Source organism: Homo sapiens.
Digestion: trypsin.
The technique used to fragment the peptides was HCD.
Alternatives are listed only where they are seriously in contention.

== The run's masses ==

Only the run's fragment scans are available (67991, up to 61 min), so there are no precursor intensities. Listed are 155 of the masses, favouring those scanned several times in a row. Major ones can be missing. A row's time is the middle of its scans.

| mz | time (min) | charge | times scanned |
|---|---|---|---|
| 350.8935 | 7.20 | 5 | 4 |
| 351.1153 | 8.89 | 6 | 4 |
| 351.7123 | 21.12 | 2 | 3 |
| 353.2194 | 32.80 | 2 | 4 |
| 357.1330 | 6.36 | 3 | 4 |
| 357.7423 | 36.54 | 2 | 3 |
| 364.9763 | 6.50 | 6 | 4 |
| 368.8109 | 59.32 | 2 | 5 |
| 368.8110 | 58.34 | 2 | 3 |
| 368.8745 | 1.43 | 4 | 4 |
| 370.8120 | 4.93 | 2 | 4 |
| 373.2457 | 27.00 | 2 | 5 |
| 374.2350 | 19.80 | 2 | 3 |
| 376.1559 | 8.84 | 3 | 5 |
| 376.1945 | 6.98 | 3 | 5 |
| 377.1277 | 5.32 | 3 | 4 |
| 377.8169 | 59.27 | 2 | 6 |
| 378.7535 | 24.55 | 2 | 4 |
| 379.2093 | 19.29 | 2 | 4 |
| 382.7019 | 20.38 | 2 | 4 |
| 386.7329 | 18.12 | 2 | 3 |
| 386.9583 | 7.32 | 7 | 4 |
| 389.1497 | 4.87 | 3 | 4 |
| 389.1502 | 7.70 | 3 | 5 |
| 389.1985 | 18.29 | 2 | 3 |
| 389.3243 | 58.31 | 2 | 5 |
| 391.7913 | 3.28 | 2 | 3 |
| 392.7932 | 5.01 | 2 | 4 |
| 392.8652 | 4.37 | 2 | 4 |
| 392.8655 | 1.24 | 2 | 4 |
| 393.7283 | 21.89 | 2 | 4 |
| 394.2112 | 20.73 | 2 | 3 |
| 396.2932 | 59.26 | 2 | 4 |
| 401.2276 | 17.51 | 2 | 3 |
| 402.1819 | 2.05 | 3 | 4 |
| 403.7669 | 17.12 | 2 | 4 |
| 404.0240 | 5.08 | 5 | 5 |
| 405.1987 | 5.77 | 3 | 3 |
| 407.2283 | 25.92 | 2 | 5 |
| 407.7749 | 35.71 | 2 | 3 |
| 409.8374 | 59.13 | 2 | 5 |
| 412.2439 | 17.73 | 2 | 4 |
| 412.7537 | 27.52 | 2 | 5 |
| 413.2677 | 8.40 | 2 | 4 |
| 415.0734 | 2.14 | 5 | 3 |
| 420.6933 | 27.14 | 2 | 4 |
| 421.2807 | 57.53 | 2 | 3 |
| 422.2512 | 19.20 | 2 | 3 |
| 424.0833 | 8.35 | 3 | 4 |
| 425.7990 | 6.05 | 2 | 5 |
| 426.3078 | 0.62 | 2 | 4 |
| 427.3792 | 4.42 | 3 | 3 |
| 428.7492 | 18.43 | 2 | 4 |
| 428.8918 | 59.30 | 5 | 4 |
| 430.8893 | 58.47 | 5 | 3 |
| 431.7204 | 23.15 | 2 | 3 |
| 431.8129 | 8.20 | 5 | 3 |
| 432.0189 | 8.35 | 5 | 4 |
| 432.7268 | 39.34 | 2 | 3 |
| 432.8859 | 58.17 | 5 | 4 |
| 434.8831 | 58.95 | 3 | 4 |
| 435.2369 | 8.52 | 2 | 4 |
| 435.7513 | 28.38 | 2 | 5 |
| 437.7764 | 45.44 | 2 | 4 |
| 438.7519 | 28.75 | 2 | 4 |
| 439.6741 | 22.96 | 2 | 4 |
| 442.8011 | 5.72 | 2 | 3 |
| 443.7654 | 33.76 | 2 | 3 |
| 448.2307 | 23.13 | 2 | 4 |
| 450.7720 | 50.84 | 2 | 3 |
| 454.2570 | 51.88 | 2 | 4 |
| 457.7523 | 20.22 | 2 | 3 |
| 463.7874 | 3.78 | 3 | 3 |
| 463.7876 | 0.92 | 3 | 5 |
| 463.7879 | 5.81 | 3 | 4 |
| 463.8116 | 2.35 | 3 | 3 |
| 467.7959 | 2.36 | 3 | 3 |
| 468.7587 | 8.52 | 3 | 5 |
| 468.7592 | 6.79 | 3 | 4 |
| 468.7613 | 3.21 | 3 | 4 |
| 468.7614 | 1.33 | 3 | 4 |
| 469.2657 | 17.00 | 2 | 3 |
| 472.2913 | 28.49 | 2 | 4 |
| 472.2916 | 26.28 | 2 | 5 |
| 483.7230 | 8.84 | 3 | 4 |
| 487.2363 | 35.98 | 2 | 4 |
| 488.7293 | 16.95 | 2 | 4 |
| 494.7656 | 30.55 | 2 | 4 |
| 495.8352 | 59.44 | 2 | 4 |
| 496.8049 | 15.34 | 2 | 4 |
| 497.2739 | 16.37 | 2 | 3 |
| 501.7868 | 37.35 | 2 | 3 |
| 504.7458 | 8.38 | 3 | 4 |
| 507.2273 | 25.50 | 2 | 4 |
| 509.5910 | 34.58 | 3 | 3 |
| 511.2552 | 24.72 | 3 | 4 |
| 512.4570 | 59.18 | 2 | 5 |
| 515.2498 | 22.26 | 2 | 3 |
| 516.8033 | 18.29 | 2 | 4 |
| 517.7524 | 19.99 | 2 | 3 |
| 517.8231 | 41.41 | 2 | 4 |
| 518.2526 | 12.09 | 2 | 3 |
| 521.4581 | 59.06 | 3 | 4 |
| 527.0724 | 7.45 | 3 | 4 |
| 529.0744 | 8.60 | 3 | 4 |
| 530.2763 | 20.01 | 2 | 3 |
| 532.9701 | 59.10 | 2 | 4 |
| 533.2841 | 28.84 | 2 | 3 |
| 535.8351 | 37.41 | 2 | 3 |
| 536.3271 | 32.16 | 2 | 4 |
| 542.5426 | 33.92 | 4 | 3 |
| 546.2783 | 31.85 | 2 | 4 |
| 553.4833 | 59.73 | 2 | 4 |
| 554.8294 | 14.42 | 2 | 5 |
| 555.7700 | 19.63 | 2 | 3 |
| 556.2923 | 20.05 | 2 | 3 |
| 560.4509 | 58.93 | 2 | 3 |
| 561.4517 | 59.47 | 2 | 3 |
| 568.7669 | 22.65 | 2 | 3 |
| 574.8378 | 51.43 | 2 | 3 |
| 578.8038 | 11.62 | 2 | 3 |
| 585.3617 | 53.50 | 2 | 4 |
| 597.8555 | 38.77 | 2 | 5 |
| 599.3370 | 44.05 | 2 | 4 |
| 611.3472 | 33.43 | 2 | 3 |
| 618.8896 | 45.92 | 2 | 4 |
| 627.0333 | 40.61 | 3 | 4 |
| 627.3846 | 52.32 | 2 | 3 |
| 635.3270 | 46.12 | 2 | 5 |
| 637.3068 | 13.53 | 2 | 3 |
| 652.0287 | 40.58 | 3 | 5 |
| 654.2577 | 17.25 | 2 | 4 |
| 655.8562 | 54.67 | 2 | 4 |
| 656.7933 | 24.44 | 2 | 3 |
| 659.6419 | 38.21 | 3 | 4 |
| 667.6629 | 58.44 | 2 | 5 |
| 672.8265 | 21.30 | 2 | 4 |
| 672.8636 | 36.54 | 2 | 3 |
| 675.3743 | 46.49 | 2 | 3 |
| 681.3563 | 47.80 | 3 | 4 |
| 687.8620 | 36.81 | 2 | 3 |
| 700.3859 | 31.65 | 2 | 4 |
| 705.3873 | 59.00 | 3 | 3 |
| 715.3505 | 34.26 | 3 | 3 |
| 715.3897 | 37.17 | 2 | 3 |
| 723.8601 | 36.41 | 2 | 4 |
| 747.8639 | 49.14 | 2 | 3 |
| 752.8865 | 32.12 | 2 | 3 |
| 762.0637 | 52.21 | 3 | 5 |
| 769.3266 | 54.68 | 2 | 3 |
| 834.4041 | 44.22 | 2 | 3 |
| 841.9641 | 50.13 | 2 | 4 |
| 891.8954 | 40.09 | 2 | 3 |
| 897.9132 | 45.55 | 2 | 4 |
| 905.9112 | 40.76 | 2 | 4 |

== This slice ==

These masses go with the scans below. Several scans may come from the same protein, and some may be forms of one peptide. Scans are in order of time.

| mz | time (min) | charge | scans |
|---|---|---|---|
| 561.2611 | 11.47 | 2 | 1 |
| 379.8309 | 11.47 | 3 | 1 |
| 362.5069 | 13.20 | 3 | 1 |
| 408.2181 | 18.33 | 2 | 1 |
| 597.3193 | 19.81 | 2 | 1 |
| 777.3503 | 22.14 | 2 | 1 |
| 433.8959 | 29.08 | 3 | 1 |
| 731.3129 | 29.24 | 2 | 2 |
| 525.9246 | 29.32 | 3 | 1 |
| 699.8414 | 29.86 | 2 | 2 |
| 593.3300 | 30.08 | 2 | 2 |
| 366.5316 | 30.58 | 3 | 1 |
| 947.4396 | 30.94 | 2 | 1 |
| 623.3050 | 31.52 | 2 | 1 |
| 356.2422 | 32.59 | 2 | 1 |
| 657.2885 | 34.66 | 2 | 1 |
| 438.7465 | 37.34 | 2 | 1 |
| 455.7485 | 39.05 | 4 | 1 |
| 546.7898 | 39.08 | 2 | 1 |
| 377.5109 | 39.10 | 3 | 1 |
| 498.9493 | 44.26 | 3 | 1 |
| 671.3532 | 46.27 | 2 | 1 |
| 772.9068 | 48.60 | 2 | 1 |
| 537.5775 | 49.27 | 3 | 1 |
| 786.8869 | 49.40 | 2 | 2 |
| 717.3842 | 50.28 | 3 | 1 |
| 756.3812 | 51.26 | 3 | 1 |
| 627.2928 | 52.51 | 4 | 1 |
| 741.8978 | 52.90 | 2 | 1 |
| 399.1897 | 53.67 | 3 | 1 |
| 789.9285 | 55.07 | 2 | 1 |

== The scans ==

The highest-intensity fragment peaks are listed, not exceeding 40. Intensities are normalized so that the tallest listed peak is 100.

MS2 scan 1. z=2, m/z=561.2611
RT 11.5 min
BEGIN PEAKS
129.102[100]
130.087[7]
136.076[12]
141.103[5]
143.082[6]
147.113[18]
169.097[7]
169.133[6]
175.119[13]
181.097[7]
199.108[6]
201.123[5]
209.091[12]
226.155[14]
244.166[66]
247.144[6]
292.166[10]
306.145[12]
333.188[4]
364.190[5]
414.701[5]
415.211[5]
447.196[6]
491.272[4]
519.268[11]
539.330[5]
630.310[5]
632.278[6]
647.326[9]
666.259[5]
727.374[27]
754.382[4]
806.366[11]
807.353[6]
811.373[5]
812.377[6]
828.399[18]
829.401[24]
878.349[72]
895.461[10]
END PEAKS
What each peak is: 129.102: y1-18; 130.087: y1-17; 143.082: b2; 147.113: y1; 226.155: y2-18; 244.166: y2; 807.353: y7; 878.349: b9
Possible identities:
* AAATAEEPDPK with a sodium ion in place of a proton (+21.982 Da); the site is not settled - 0.90
Protein: Nucleosome assembly protein 1-like 4 (NAP1L4, Q99733)

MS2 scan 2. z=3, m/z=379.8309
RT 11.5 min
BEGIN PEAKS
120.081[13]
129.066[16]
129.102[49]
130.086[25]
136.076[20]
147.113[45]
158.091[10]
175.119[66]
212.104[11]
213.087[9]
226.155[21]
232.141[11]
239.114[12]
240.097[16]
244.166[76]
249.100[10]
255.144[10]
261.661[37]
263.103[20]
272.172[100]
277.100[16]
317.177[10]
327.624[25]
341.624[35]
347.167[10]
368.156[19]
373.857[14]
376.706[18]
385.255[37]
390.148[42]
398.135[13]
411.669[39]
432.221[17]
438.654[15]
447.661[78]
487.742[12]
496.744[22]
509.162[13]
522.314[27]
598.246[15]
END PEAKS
What each peak is: 129.102: y1-18; 130.086: y1-17; 147.113: y1; 226.155: y2-18; 244.166: y2
Possible identities:
* AAATAEEPDPK + a calcium ion in place of two protons (+37.947 Da) (site open) - 0.40
Protein: Nucleosome assembly protein 1-like 4 (NAP1L4, Q99733), if the peptide is right

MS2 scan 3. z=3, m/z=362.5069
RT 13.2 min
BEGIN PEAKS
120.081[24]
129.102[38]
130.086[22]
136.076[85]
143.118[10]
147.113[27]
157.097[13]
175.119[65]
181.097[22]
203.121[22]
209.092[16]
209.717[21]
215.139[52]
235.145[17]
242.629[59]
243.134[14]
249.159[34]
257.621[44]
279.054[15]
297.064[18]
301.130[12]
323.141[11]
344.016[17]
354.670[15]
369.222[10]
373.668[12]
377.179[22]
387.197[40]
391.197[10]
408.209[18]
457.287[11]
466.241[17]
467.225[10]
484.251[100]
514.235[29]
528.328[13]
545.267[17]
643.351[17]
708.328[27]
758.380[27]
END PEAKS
What each peak is: 175.119: y1; 209.092: b2-18; 257.621: y4^2; 323.141: y5^2; 373.668: y6^2; 377.179: y3; 514.235: y4
Possible identities:
* EPLTMHSDR - 0.99
Protein: Kin of IRRE-like protein 1 (KIRREL1, Q96J84)

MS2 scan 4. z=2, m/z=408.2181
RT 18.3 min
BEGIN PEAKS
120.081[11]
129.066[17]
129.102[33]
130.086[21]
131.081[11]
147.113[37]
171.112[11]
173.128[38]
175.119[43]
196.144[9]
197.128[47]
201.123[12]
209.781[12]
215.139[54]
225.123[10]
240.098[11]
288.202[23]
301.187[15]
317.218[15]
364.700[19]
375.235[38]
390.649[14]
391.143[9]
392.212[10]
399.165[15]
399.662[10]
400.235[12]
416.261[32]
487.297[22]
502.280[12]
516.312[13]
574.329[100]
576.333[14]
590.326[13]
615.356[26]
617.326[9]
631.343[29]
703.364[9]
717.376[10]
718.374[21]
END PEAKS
What each peak is: 175.119: y1; 288.202: y2; 364.700: y6^2; 516.312: y4; 631.343: y5
Possible identities:
* SPDEVLR - 0.55
* PSDEVIR - 0.30
Another sequence also explains some of the peaks.
Protein: Pleckstrin homology-like domain family A member 2 (PHLDA2, Q53GA4), if the peptide is right

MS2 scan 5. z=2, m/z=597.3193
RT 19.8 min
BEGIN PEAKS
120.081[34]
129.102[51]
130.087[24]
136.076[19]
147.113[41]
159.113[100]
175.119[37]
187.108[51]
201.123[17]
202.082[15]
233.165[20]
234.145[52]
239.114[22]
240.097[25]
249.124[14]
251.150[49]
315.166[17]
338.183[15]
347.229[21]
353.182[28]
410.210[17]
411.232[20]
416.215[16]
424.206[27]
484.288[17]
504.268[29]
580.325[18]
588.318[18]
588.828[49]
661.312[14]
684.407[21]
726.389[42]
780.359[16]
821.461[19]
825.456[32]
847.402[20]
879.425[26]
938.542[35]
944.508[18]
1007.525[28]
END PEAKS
What each peak is: 129.102: y1-18; 130.087: y1-17; 147.113: y1; 159.113: a2; 187.108: b2; 201.123: SL internal; 234.145: y2; 251.150: LH internal; 338.183: HSL internal; 347.229: y3; 411.232: y7^2; 424.206: b8^2; 484.288: y4; 504.268: y9^2; 588.318: parent-18^2; 684.407: y6; 821.461: y7; 847.402: b8; 1007.525: y9
Possible identities:
* SVADHSLHLSK - 0.99
Protein: Peroxiredoxin-4 (PRDX4, Q13162)

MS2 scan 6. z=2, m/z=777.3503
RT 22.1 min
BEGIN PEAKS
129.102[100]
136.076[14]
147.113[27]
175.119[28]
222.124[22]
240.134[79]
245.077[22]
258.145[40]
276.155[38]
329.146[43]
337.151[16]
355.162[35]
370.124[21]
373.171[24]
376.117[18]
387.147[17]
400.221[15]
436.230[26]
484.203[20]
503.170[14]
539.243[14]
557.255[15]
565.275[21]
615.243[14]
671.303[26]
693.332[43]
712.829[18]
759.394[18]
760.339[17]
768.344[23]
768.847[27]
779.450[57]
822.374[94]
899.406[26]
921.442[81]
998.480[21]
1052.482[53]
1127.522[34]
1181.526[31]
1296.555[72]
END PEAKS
What each peak is: 175.119: y1; 240.134: b2-18; 245.077: DE internal; 258.145: b2; 355.162: b3-18; 373.171: b3; 376.117: DEM internal; 436.230: y3; 484.203: b4-18; 565.275: y4; 615.243: b5-18; 693.332: y5; 712.829: y11^2; 768.344: parent-18^2; 768.847: parent-18^2 iso1; 822.374: y6; 921.442: y7; 1052.482: y8; 1181.526: y9; 1296.555: y10
Possible identities:
* EKDEMVEQEFNR - 0.99
Protein: Lysine-specific histone demethylase 1A (KDM1A, O60341)

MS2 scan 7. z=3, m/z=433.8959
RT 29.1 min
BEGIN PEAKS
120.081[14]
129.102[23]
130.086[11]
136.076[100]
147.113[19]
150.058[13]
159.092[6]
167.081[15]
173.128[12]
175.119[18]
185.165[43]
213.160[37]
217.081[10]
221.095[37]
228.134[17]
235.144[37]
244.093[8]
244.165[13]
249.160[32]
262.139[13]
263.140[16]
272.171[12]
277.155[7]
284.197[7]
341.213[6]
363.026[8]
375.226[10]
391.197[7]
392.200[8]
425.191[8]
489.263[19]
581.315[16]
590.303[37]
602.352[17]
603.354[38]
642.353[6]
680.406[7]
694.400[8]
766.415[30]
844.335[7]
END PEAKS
What each peak is: 120.081: imm. F; 173.128: a2; 175.119: y1; 272.171: y2; 392.200: y3-17; 581.315: y5; 694.400: y6
Possible identities:
* LSEEFLTAHPR - 0.90
Protein: Tubulin-specific chaperone E (TBCE, Q15813)

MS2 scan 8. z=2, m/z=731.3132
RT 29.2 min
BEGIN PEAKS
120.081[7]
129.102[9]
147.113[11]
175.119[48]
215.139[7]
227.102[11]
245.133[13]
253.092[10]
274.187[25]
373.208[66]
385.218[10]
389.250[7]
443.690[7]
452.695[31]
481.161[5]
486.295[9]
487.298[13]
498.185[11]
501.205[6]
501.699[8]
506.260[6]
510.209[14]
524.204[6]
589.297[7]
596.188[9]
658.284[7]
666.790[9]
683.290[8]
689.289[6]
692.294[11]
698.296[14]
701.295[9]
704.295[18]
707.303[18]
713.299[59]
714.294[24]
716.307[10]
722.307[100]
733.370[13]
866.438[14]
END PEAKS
What each peak is: 175.119: y1; 215.139: a2; 274.187: y2; 385.218: y3-18; 481.161: b4; 596.188: b5; 658.284: y12-17^2; 666.790: y12^2; 722.307: parent-18^2; 866.438: y8
Possible identities:
* ELAEDGYSGVEVR with a calcium ion in place of two protons (+37.947 Da) (unlocalised) - 0.40
Protein: Small ribosomal subunit protein uS3 (RPS3, P23396), if the peptide is right

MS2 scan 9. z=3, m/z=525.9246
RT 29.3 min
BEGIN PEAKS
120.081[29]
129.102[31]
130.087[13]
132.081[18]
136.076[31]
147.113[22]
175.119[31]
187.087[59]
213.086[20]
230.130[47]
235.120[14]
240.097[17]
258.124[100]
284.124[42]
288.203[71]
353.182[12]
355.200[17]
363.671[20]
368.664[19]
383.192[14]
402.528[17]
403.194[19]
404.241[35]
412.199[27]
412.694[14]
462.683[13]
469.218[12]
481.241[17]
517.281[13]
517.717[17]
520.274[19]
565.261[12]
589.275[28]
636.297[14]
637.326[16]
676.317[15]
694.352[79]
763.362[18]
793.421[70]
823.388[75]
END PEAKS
What each peak is: 175.119: y1; 240.097: b2-18; 284.124: PDA internal; 353.182: b3-18; 363.671: y6^2; 383.192: PDAV internal; 402.528: y11^3; 403.194: y7-18^2; 412.199: y7^2; 565.261: b5-18; 589.275: y5; 636.297: b6-18; 823.388: y7
Possible identities:
* QELPDAVPHGEMPR - 0.90
Protein: DNA replication licensing factor MCM5 (MCM5, P33992)

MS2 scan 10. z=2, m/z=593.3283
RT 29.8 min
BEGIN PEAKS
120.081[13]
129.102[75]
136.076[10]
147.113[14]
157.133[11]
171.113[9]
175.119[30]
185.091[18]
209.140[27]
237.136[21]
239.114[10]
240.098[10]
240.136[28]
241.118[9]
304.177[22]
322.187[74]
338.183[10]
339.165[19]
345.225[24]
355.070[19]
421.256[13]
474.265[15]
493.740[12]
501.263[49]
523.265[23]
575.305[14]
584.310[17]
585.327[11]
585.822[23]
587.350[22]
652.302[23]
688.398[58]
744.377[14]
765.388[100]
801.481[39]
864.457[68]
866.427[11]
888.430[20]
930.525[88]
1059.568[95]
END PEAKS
What each peak is: 120.081: imm. F; 157.133: a2; 175.119: y1; 304.177: b3-18; 322.187: b3; 421.256: b4; 501.263: y9^2; 523.265: y5; 652.302: y6; 765.388: y7; 864.457: b9
Possible identities:
* ALHVLESGGFR - 0.90
Protein: Pyrroline-5-carboxylate reductase 1, mitochondrial (PYCR1, P32322)

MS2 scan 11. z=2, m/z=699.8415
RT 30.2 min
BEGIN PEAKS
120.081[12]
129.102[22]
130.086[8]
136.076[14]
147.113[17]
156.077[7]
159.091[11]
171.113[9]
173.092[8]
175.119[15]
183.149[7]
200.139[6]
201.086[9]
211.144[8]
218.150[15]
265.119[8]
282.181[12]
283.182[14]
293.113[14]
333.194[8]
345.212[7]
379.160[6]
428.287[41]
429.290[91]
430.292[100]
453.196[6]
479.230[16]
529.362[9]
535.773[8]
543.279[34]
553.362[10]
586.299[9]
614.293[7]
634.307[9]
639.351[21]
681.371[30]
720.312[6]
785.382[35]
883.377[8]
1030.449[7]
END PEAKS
What each peak is: 129.102: y1-18; 130.086: y1-17; 136.076: imm. Y; 147.113: y1; 159.091: imm. W; 265.119: a2; 293.113: b2; 333.194: y2; 586.299: a5; 614.293: b5; 785.382: y6
Possible identities:
* YELAHPPEEWK - 0.90
Protein: Focal adhesion kinase 1 (PTK2, Q05397)

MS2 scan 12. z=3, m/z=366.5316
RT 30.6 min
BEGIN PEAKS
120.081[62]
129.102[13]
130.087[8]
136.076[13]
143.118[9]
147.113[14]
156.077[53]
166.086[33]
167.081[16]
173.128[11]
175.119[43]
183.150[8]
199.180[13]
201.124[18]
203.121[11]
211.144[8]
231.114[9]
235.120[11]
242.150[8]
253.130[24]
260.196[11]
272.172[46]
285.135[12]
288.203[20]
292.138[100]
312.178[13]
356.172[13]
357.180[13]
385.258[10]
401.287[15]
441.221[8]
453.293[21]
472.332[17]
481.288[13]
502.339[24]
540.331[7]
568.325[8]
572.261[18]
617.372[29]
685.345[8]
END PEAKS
What each peak is: 175.119: y1; 199.180: a2; 312.178: y2; 441.221: y3; 572.261: y4; 685.345: y5
Possible identities:
* LLGEIMEHR - 0.90
Protein: Structural maintenance of chromosomes protein 6 (SMC6, Q96SB8)

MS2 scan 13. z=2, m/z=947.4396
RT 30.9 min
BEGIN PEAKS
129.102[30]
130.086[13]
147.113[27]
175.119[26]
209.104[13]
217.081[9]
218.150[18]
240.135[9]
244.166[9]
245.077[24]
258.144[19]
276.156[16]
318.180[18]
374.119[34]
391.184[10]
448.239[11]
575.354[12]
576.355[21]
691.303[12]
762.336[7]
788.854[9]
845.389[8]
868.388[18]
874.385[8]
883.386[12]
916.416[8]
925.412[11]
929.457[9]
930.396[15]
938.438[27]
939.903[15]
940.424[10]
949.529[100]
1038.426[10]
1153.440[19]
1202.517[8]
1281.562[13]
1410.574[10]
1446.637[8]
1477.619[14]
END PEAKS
What each peak is: 129.102: y1-18; 130.086: y1-17; 147.113: y1; 218.150: y2; 318.180: b3; 448.239: y4; 788.854: y16^2; 845.389: y17^2; 938.438: parent-18^2; 1202.517: y12; 1446.637: b15; 1477.619: y15
Possible identities:
* FGIVTSSAGTGTTEDTEAK and a sodium ion in place of a proton (+21.982 Da), position not fixed by the fragments - 0.40
Protein: SAP domain-containing ribonucleoprotein (SARNP, P82979), if the peptide is right

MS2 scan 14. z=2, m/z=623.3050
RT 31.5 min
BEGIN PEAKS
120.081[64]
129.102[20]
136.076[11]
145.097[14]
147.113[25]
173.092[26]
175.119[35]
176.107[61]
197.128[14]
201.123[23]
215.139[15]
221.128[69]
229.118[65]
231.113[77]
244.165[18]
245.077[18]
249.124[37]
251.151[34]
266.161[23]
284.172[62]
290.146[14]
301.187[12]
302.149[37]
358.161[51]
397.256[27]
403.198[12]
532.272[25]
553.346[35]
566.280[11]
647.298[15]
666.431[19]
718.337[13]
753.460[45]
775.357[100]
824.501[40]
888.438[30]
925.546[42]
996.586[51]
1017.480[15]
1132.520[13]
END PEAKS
What each peak is: 175.119: y1; 201.123: a2; 229.118: b2; 290.146: y2; 358.161: b3; 532.272: y4; 647.298: y5; 718.337: y6; 775.357: y7; 888.438: y8; 1017.480: y9; 1132.520: y10
Possible identities:
* LDEIGADIEDR - 0.99
Protein: Pyrroline-5-carboxylate reductase 1, mitochondrial (PYCR1, P32322)

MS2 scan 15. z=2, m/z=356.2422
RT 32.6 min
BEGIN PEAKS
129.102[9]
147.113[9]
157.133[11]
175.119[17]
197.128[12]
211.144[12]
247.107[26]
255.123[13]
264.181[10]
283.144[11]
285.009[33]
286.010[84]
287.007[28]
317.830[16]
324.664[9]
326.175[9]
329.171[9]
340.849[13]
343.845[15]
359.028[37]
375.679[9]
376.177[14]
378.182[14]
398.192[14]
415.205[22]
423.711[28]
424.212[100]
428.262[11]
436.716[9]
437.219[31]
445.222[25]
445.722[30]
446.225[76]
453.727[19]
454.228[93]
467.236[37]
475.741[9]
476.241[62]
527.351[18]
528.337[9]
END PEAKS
What each peak is: 129.102: y1-18; 147.113: y1; 157.133: a2; 264.181: y5^2; 527.351: y5
Possible identities:
* LAPLGLK - 0.85
Protein: MAX gene-associated protein (MGA, Q8IWI9)

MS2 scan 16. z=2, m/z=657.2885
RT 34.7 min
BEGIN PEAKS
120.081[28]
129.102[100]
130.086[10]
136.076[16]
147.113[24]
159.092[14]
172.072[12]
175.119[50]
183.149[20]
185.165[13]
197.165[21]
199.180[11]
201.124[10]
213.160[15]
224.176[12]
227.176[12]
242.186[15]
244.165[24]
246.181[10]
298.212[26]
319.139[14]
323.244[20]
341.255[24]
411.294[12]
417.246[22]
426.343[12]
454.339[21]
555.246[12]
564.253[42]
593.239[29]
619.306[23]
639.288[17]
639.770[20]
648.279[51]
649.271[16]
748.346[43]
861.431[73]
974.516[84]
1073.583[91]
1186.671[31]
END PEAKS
What each peak is: none made
Possible identities: unassigned

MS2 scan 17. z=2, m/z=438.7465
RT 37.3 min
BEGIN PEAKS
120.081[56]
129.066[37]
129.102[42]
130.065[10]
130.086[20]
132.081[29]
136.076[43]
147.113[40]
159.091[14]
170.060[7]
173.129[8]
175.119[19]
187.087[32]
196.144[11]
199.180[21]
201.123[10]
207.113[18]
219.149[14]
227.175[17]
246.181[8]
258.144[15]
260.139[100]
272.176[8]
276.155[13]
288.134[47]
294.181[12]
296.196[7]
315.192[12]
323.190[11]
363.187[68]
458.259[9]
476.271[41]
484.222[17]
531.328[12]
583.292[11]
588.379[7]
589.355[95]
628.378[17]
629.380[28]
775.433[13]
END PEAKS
What each peak is: 129.102: y1-18; 130.086: y1-17; 147.113: y1; 159.091: imm. W; 173.129: LS-28 internal; 199.180: LL-28 internal; 201.123: LS internal; 227.175: LL internal; 258.144: y2-18; 260.139: a2; 276.155: y2; 288.134: b2; 363.187: y3; 458.259: y4-18; 476.271: y4; 589.355: y5; 775.433: y6
Possible identities:
* TWLLSEK - 0.99
Protein: Protein kish-B (TMEM167B, Q9NRX6)

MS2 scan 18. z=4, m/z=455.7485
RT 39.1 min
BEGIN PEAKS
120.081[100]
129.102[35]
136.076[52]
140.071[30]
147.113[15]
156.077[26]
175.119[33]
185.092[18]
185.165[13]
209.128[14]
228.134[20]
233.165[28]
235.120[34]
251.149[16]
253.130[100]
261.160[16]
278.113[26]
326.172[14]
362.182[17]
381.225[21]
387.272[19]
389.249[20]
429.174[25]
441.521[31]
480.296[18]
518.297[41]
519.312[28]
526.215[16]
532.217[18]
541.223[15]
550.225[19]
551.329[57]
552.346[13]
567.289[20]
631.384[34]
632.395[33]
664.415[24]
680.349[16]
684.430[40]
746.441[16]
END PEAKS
What each peak is: 120.081: imm. F; 156.077: y1; 235.120: y2-18; 253.130: y2; 381.225: y3; 480.296: y4; 551.329: y5; 664.415: y6
Possible identities:
* ETVQHSDVLFLAVKPH - 0.90
Protein: Pyrroline-5-carboxylate reductase 1, mitochondrial (PYCR1, P32322)

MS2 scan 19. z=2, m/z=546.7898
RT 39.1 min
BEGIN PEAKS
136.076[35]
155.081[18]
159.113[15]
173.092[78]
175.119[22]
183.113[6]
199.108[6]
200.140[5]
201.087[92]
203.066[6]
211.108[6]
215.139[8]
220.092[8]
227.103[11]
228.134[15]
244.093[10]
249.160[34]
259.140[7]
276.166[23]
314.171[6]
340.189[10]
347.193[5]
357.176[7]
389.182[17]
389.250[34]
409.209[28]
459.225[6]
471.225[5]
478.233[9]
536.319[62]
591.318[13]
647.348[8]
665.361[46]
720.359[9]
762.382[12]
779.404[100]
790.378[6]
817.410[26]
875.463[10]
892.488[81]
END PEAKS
What each peak is: 173.092: a2; 175.119: y1; 200.140: LN-28 internal; 201.087: b2; 215.139: LT internal; 228.134: LN internal; 244.093: NE internal; 259.140: y2-17; 276.166: y2; 314.171: b3; 357.176: ELN internal; 389.250: y3; 536.319: y4; 647.348: y5-18; 665.361: y5; 762.382: y6-17; 779.404: y6; 817.410: b7; 875.463: y7-17; 892.488: y7
Possible identities:
* AELNEFLTR - 0.99
Protein: Small ribosomal subunit protein uS3 (RPS3, P23396)

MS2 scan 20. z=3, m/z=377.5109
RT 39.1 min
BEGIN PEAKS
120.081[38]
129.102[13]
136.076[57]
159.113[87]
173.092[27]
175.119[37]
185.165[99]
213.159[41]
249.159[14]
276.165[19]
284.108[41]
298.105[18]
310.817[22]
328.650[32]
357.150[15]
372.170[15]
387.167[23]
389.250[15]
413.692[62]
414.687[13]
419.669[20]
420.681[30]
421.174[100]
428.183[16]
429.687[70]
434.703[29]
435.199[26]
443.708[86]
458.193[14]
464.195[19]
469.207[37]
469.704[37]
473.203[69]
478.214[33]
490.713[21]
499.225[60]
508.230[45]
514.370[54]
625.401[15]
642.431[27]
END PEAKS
What each peak is: 120.081: imm. F; 173.092: a2; 175.119: y1; 276.165: y2; 310.817: y7^3; 389.250: y3
Possible identities:
* AELNEFLTR with a calcium ion in place of two protons (+37.947 Da) (unlocalised) - 0.35
Protein: Small ribosomal subunit protein uS3 (RPS3, P23396), if the peptide is right

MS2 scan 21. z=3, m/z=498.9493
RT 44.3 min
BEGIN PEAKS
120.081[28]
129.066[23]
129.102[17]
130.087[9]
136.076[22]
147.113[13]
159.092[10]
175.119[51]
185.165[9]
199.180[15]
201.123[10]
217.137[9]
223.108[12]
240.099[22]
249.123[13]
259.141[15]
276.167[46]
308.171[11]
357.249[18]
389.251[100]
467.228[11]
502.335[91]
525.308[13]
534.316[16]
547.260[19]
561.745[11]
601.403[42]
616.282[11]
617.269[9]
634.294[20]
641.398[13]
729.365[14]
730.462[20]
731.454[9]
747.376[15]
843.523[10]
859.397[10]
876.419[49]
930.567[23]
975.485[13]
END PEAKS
What each peak is: 175.119: y1; 201.123: SL internal; 240.099: b2-18; 259.141: y2-17; 276.167: y2; 308.171: GIH internal; 389.251: y3; 467.228: HSLE internal; 502.335: y4; 525.308: y9-18^2; 534.316: y9^2; 547.260: b5-18; 601.403: y5; 634.294: b6-18; 747.376: b7-18; 843.523: y7; 876.419: b8-18; 930.567: y8; 975.485: b9-18
Possible identities:
* EQGIHSLEVLITR - 0.99
Protein: a variant or close relative of Mitochondrial disaggregase (CLPB, Q9H078)

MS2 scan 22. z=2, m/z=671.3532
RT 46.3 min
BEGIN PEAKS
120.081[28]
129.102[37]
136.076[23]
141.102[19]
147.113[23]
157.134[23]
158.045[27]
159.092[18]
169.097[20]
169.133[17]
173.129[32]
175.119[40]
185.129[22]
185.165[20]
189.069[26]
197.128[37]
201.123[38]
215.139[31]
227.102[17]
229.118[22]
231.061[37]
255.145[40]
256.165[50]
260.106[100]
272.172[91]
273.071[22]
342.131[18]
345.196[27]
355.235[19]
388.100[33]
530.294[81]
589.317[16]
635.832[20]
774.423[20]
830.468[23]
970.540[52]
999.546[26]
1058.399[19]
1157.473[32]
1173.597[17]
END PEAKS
What each peak is: 129.102: y1-18; 141.102: a2; 147.113: y1; 169.097: b2; 589.317: y5; 635.832: y11^2; 830.468: y7; 1173.597: y10
Possible identities:
* APEDVIQALEEK - 0.90
Protein: RNA N(6)-adenosine-methyltransferase METTL16 (METTL16, Q86W50)

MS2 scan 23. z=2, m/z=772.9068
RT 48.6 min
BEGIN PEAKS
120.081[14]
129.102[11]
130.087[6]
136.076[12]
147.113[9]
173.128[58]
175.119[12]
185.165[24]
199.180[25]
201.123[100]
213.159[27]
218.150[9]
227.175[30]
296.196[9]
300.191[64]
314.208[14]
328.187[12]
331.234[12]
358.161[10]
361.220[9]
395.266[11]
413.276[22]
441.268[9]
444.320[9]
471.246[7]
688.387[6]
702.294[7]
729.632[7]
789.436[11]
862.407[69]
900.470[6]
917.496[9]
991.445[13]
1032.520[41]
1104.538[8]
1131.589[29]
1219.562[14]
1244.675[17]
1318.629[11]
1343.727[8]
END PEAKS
What each peak is: 175.119: y1; 199.180: a2; 227.175: b2; 328.187: LVD internal; 358.161: DLE internal; 361.220: y3; 413.276: a4; 441.268: b4; 862.407: y8; 991.445: y9; 1104.538: y10; 1219.562: y11; 1318.629: y12
Possible identities:
* ILVDLEPGTMDSVR - 0.99
Protein: Tubulin beta chain (TUBB, P07437) (or a close relative)

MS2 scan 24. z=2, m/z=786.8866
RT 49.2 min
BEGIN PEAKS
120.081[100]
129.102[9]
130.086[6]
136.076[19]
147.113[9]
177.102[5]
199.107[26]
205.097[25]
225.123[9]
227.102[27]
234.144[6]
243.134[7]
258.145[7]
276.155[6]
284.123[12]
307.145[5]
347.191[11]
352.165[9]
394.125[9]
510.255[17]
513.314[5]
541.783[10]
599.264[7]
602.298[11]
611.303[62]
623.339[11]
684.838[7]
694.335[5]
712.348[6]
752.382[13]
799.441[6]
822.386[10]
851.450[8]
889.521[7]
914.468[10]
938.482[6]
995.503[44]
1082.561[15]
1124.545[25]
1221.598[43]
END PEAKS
What each peak is: 120.081: imm. F; 129.102: y1-18; 130.086: y1-17; 136.076: imm. Y; 147.113: y1; 177.102: a2; 199.107: PE-28 internal; 205.097: b2; 225.123: EL-18 internal; 227.102: PE internal; 243.134: EL internal; 258.145: y2-18; 276.155: y2; 284.123: PEG internal; 347.191: y3; 352.165: b3; 510.255: y4; 599.264: PEGSVE internal; 602.298: y11-18^2; 611.303: y11^2; 623.339: y5; 684.838: y12^2; 752.382: y6; 851.450: y7; 938.482: y8; 995.503: y9; 1124.545: y10; 1221.598: y11
Possible identities:
* FGFPEGSVELYAEK - 0.99
Protein: Small ribosomal subunit protein uS3 (RPS3, P23396)

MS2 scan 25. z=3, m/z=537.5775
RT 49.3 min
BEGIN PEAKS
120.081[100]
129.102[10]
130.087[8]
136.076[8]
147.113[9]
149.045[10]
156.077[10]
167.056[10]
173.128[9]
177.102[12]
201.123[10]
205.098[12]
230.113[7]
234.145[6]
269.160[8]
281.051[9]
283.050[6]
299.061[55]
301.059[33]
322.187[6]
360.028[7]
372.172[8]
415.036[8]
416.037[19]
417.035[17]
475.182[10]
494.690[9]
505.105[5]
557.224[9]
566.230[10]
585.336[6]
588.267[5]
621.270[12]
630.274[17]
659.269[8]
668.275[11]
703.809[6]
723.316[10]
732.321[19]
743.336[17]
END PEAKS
What each peak is: 120.081: imm. F; 129.102: y1-18; 130.087: y1-17; 136.076: imm. Y; 147.113: y1; 177.102: a2; 205.098: b2; 621.270: y11-18^2; 630.274: y11^2; 703.809: y12^2; 723.316: y13-18^2; 732.321: y13^2
Possible identities:
* FGFPEGSVELYAEK, carrying a potassium ion in place of a proton (+37.956 Da) at an undetermined site - 0.40
Protein: Small ribosomal subunit protein uS3 (RPS3, P23396), if the peptide is right

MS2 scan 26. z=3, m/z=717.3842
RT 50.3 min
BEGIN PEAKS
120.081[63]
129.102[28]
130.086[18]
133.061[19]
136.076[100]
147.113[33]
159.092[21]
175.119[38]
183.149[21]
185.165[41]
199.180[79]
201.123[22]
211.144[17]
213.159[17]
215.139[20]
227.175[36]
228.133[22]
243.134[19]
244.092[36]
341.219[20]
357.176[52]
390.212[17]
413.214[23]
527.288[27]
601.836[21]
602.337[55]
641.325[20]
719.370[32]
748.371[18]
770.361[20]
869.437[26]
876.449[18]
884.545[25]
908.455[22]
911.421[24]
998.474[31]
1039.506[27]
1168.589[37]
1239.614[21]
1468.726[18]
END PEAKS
What each peak is: 129.102: y1-18; 130.086: y1-17; 147.113: y1; 199.180: a2; 227.175: b2; 341.219: b3; 357.176: LNE internal; 413.214: y3; 641.325: y5; 770.361: y6; 869.437: y7; 998.474: y8; 1168.589: y10; 1239.614: y11; 1468.726: y14
Possible identities:
* ILNELVTGAAGLEVEDLHEK - 0.99
Protein: TELO2-interacting protein 1 homolog (TTI1, O43156)

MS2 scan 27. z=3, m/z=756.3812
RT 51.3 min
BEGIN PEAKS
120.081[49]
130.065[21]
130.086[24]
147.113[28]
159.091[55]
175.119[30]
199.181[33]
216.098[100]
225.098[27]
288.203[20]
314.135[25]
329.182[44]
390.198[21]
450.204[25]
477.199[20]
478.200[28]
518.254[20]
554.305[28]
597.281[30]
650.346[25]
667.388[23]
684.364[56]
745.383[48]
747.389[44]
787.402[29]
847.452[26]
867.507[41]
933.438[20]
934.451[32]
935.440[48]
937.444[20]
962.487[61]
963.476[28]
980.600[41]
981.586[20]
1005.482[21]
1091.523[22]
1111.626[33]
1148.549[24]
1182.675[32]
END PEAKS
What each peak is: 130.086: y1-17; 147.113: y1; 597.281: y5; 1005.482: y9
Possible identities:
* GAIETYQEVASLPDVPADLLK, carrying a calcium ion in place of two protons (+37.947 Da) at an undetermined site - 0.25
Protein: Aspartyl/asparaginyl beta-hydroxylase (ASPH, Q12797), if the peptide is right

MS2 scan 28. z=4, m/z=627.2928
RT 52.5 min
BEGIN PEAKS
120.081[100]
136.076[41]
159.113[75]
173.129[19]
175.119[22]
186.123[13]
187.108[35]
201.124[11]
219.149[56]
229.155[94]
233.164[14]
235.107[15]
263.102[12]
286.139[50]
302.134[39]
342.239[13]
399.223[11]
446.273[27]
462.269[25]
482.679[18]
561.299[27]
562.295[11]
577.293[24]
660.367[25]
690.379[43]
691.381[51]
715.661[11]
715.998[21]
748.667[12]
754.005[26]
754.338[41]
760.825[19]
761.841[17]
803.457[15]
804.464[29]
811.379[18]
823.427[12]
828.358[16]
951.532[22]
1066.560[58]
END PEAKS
What each peak is: 120.081: imm. F; 136.076: imm. Y; 175.119: y1; 219.149: a2; 286.139: DGL internal; 446.273: y4; 561.299: y5; 660.367: y6; 715.661: y19^3; 715.998: y19^3 iso1; 754.005: y20^3; 754.338: y20^3 iso1; 760.825: b14^2; 823.427: y7
Possible identities:
* FVDGLMIHSGDPVNYYVDTAVR and a calcium ion in place of two protons (+37.947 Da), position not fixed by the fragments - 0.40
Protein: Small ribosomal subunit protein uS3 (RPS3, P23396), if the peptide is right

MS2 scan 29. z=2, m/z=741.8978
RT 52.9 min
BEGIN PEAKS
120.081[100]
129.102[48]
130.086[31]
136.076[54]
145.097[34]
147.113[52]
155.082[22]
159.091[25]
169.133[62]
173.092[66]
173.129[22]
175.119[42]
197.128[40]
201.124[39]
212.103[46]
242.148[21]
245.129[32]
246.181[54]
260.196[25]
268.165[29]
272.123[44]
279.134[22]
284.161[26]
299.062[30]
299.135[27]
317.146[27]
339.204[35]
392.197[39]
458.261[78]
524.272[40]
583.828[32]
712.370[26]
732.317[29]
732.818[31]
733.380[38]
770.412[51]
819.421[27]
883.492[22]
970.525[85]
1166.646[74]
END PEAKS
What each peak is: 120.081: imm. F; 129.102: y1-18; 130.086: y1-17; 136.076: imm. Y; 145.097: a2; 147.113: y1; 155.082: b2-18; 169.133: PV-28 internal; 173.092: b2; 173.129: SI-28 internal; 197.128: PV internal; 201.124: SI internal; 212.103: b3-18; 246.181: y2; 284.161: SPV internal; 299.135: b4-18; 317.146: b4; 524.272: y4; 583.828: y10^2; 733.380: parent-17^2; 770.412: y6; 883.492: y7; 970.525: y8; 1166.646: y10
Possible identities:
* ATGSPVSIFVYDVK - 0.99
Protein: N-terminal kinase-like protein (SCYL1, Q96KG9)

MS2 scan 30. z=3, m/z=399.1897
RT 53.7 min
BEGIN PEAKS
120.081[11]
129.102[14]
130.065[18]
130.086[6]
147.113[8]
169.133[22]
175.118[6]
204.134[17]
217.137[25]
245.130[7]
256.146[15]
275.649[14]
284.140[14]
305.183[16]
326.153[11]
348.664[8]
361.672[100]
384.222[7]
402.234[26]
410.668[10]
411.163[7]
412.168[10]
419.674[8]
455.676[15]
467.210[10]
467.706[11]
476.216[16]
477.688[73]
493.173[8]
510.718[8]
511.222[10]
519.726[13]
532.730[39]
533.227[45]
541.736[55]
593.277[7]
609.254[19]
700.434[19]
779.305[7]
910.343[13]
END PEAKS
What each peak is: 129.102: y1-18; 130.086: y1-17; 147.113: y1; 204.134: y2; 217.137: a2; 245.130: b2; 256.146: PW-28 internal; 284.140: PW internal; 305.183: y3; 384.222: y4-18; 402.234: y4; 410.668: y7-18^2; 411.163: y7-17^2; 419.674: y7^2; 467.210: y8-18^2; 467.706: y8-17^2; 476.216: y8^2; 532.730: y9-18^2; 533.227: y9-17^2; 541.736: y9^2
Possible identities:
* IMLPWDPTGK, carrying a calcium ion in place of two protons (+37.947 Da) at an undetermined site - 0.90
Protein: Small ribosomal subunit protein uS3 (RPS3, P23396)

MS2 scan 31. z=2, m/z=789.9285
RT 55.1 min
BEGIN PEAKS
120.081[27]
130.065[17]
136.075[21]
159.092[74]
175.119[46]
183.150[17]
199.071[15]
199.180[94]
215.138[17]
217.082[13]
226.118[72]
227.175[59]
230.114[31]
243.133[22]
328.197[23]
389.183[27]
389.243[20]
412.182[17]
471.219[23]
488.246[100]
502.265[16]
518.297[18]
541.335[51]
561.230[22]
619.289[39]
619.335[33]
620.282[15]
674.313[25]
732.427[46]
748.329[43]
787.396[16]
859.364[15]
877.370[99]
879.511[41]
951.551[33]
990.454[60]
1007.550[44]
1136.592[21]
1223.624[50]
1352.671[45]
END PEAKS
What each peak is: 120.081: imm. F; 175.119: y1; 199.180: a2; 227.175: b2; 518.297: y4; 619.335: y5; 732.427: y6; 1007.550: y8; 1136.592: y9; 1223.624: y10; 1352.671: y11
Possible identities:
* LLESEQFLTELTR - 0.99
Protein: Signal recognition particle 14 kDa protein (SRP14, P37108)

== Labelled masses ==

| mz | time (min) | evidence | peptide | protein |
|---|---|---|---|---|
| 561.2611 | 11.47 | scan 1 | AAATAEEPDPK with a sodium ion in place of a proton (+21.982 Da); the site is not settled | NAP1L4 |
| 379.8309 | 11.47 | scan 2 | AAATAEEPDPK with a calcium ion in place of two protons (+37.947 Da) (unlocalised) (only a guess) | NAP1L4, if the peptide is right |
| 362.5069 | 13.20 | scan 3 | EPLTMHSDR | KIRREL1 |
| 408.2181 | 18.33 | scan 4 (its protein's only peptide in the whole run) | SPDEVLR (uncertain) | PHLDA2, if the peptide is right (rests on one peptide) |
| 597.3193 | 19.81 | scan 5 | SVADHSLHLSK | PRDX4 |
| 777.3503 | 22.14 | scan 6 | EKDEMVEQEFNR | KDM1A |
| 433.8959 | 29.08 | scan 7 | LSEEFLTAHPR | TBCE |
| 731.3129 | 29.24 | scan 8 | ELAEDGYSGVEVR with a calcium ion in place of two protons (+37.947 Da) (unlocalised) (only a guess) | RPS3, if the peptide is right |
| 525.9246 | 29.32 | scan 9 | QELPDAVPHGEMPR | MCM5 |
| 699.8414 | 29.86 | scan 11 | YELAHPPEEWK | PTK2 |
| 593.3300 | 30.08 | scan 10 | ALHVLESGGFR | PYCR1 |
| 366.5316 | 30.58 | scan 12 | LLGEIMEHR | SMC6 |
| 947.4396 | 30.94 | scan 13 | FGIVTSSAGTGTTEDTEAK with a sodium ion in place of a proton (+21.982 Da) (unlocalised) (only a guess) | SARNP, if the peptide is right |
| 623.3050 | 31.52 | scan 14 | LDEIGADIEDR | PYCR1 |
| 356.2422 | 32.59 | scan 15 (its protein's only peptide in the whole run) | LAPLGLK | MGA (rests on one peptide) |
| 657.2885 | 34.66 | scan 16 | unlabelled | - |
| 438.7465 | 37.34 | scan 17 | TWLLSEK | TMEM167B |
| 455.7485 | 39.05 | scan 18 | ETVQHSDVLFLAVKPH | PYCR1 |
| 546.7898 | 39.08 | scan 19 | AELNEFLTR | RPS3 |
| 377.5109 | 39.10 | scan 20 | AELNEFLTR plus a calcium ion in place of two protons (+37.947 Da), site not determined (only a guess) | RPS3, if the peptide is right |
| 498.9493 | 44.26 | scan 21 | EQGIHSLEVLITR | a variant or close relative of CLPB |
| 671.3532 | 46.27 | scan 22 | APEDVIQALEEK | METTL16 |
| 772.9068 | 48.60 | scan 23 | ILVDLEPGTMDSVR | TUBB (or a close relative) |
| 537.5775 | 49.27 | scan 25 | FGFPEGSVELYAEK with a potassium ion in place of a proton (+37.956 Da) (unlocalised) (only a guess) | RPS3, if the peptide is right |
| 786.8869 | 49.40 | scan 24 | FGFPEGSVELYAEK | RPS3 |
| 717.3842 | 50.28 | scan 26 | ILNELVTGAAGLEVEDLHEK | TTI1 |
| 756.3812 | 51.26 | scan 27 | GAIETYQEVASLPDVPADLLK and a calcium ion in place of two protons (+37.947 Da), position not fixed by the fragments (only a guess) | ASPH, if the peptide is right |
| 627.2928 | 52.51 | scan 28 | FVDGLMIHSGDPVNYYVDTAVR + a calcium ion in place of two protons (+37.947 Da) (site open) (only a guess) | RPS3, if the peptide is right |
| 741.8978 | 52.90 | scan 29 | ATGSPVSIFVYDVK | SCYL1 |
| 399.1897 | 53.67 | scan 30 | IMLPWDPTGK and a calcium ion in place of two protons (+37.947 Da), position not fixed by the fragments | RPS3 |
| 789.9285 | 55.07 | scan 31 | LLESEQFLTELTR | SRP14 |

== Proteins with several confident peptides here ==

- Scans 10, 14 and 18: 3 peptides of Pyrroline-5-carboxylate reductase 1, mitochondrial (PYCR1, P32322). These scans cover residues 58-73, 79-89 and 241-251 of its 319 residues.
- Scans 19, 24 and 30: 3 peptides of Small ribosomal subunit protein uS3 (RPS3, P23396). These scans cover residues 19-27, 77-90 and 188-197 of its 243 residues. Scans 8, 20, 25 and 28 may belong here too.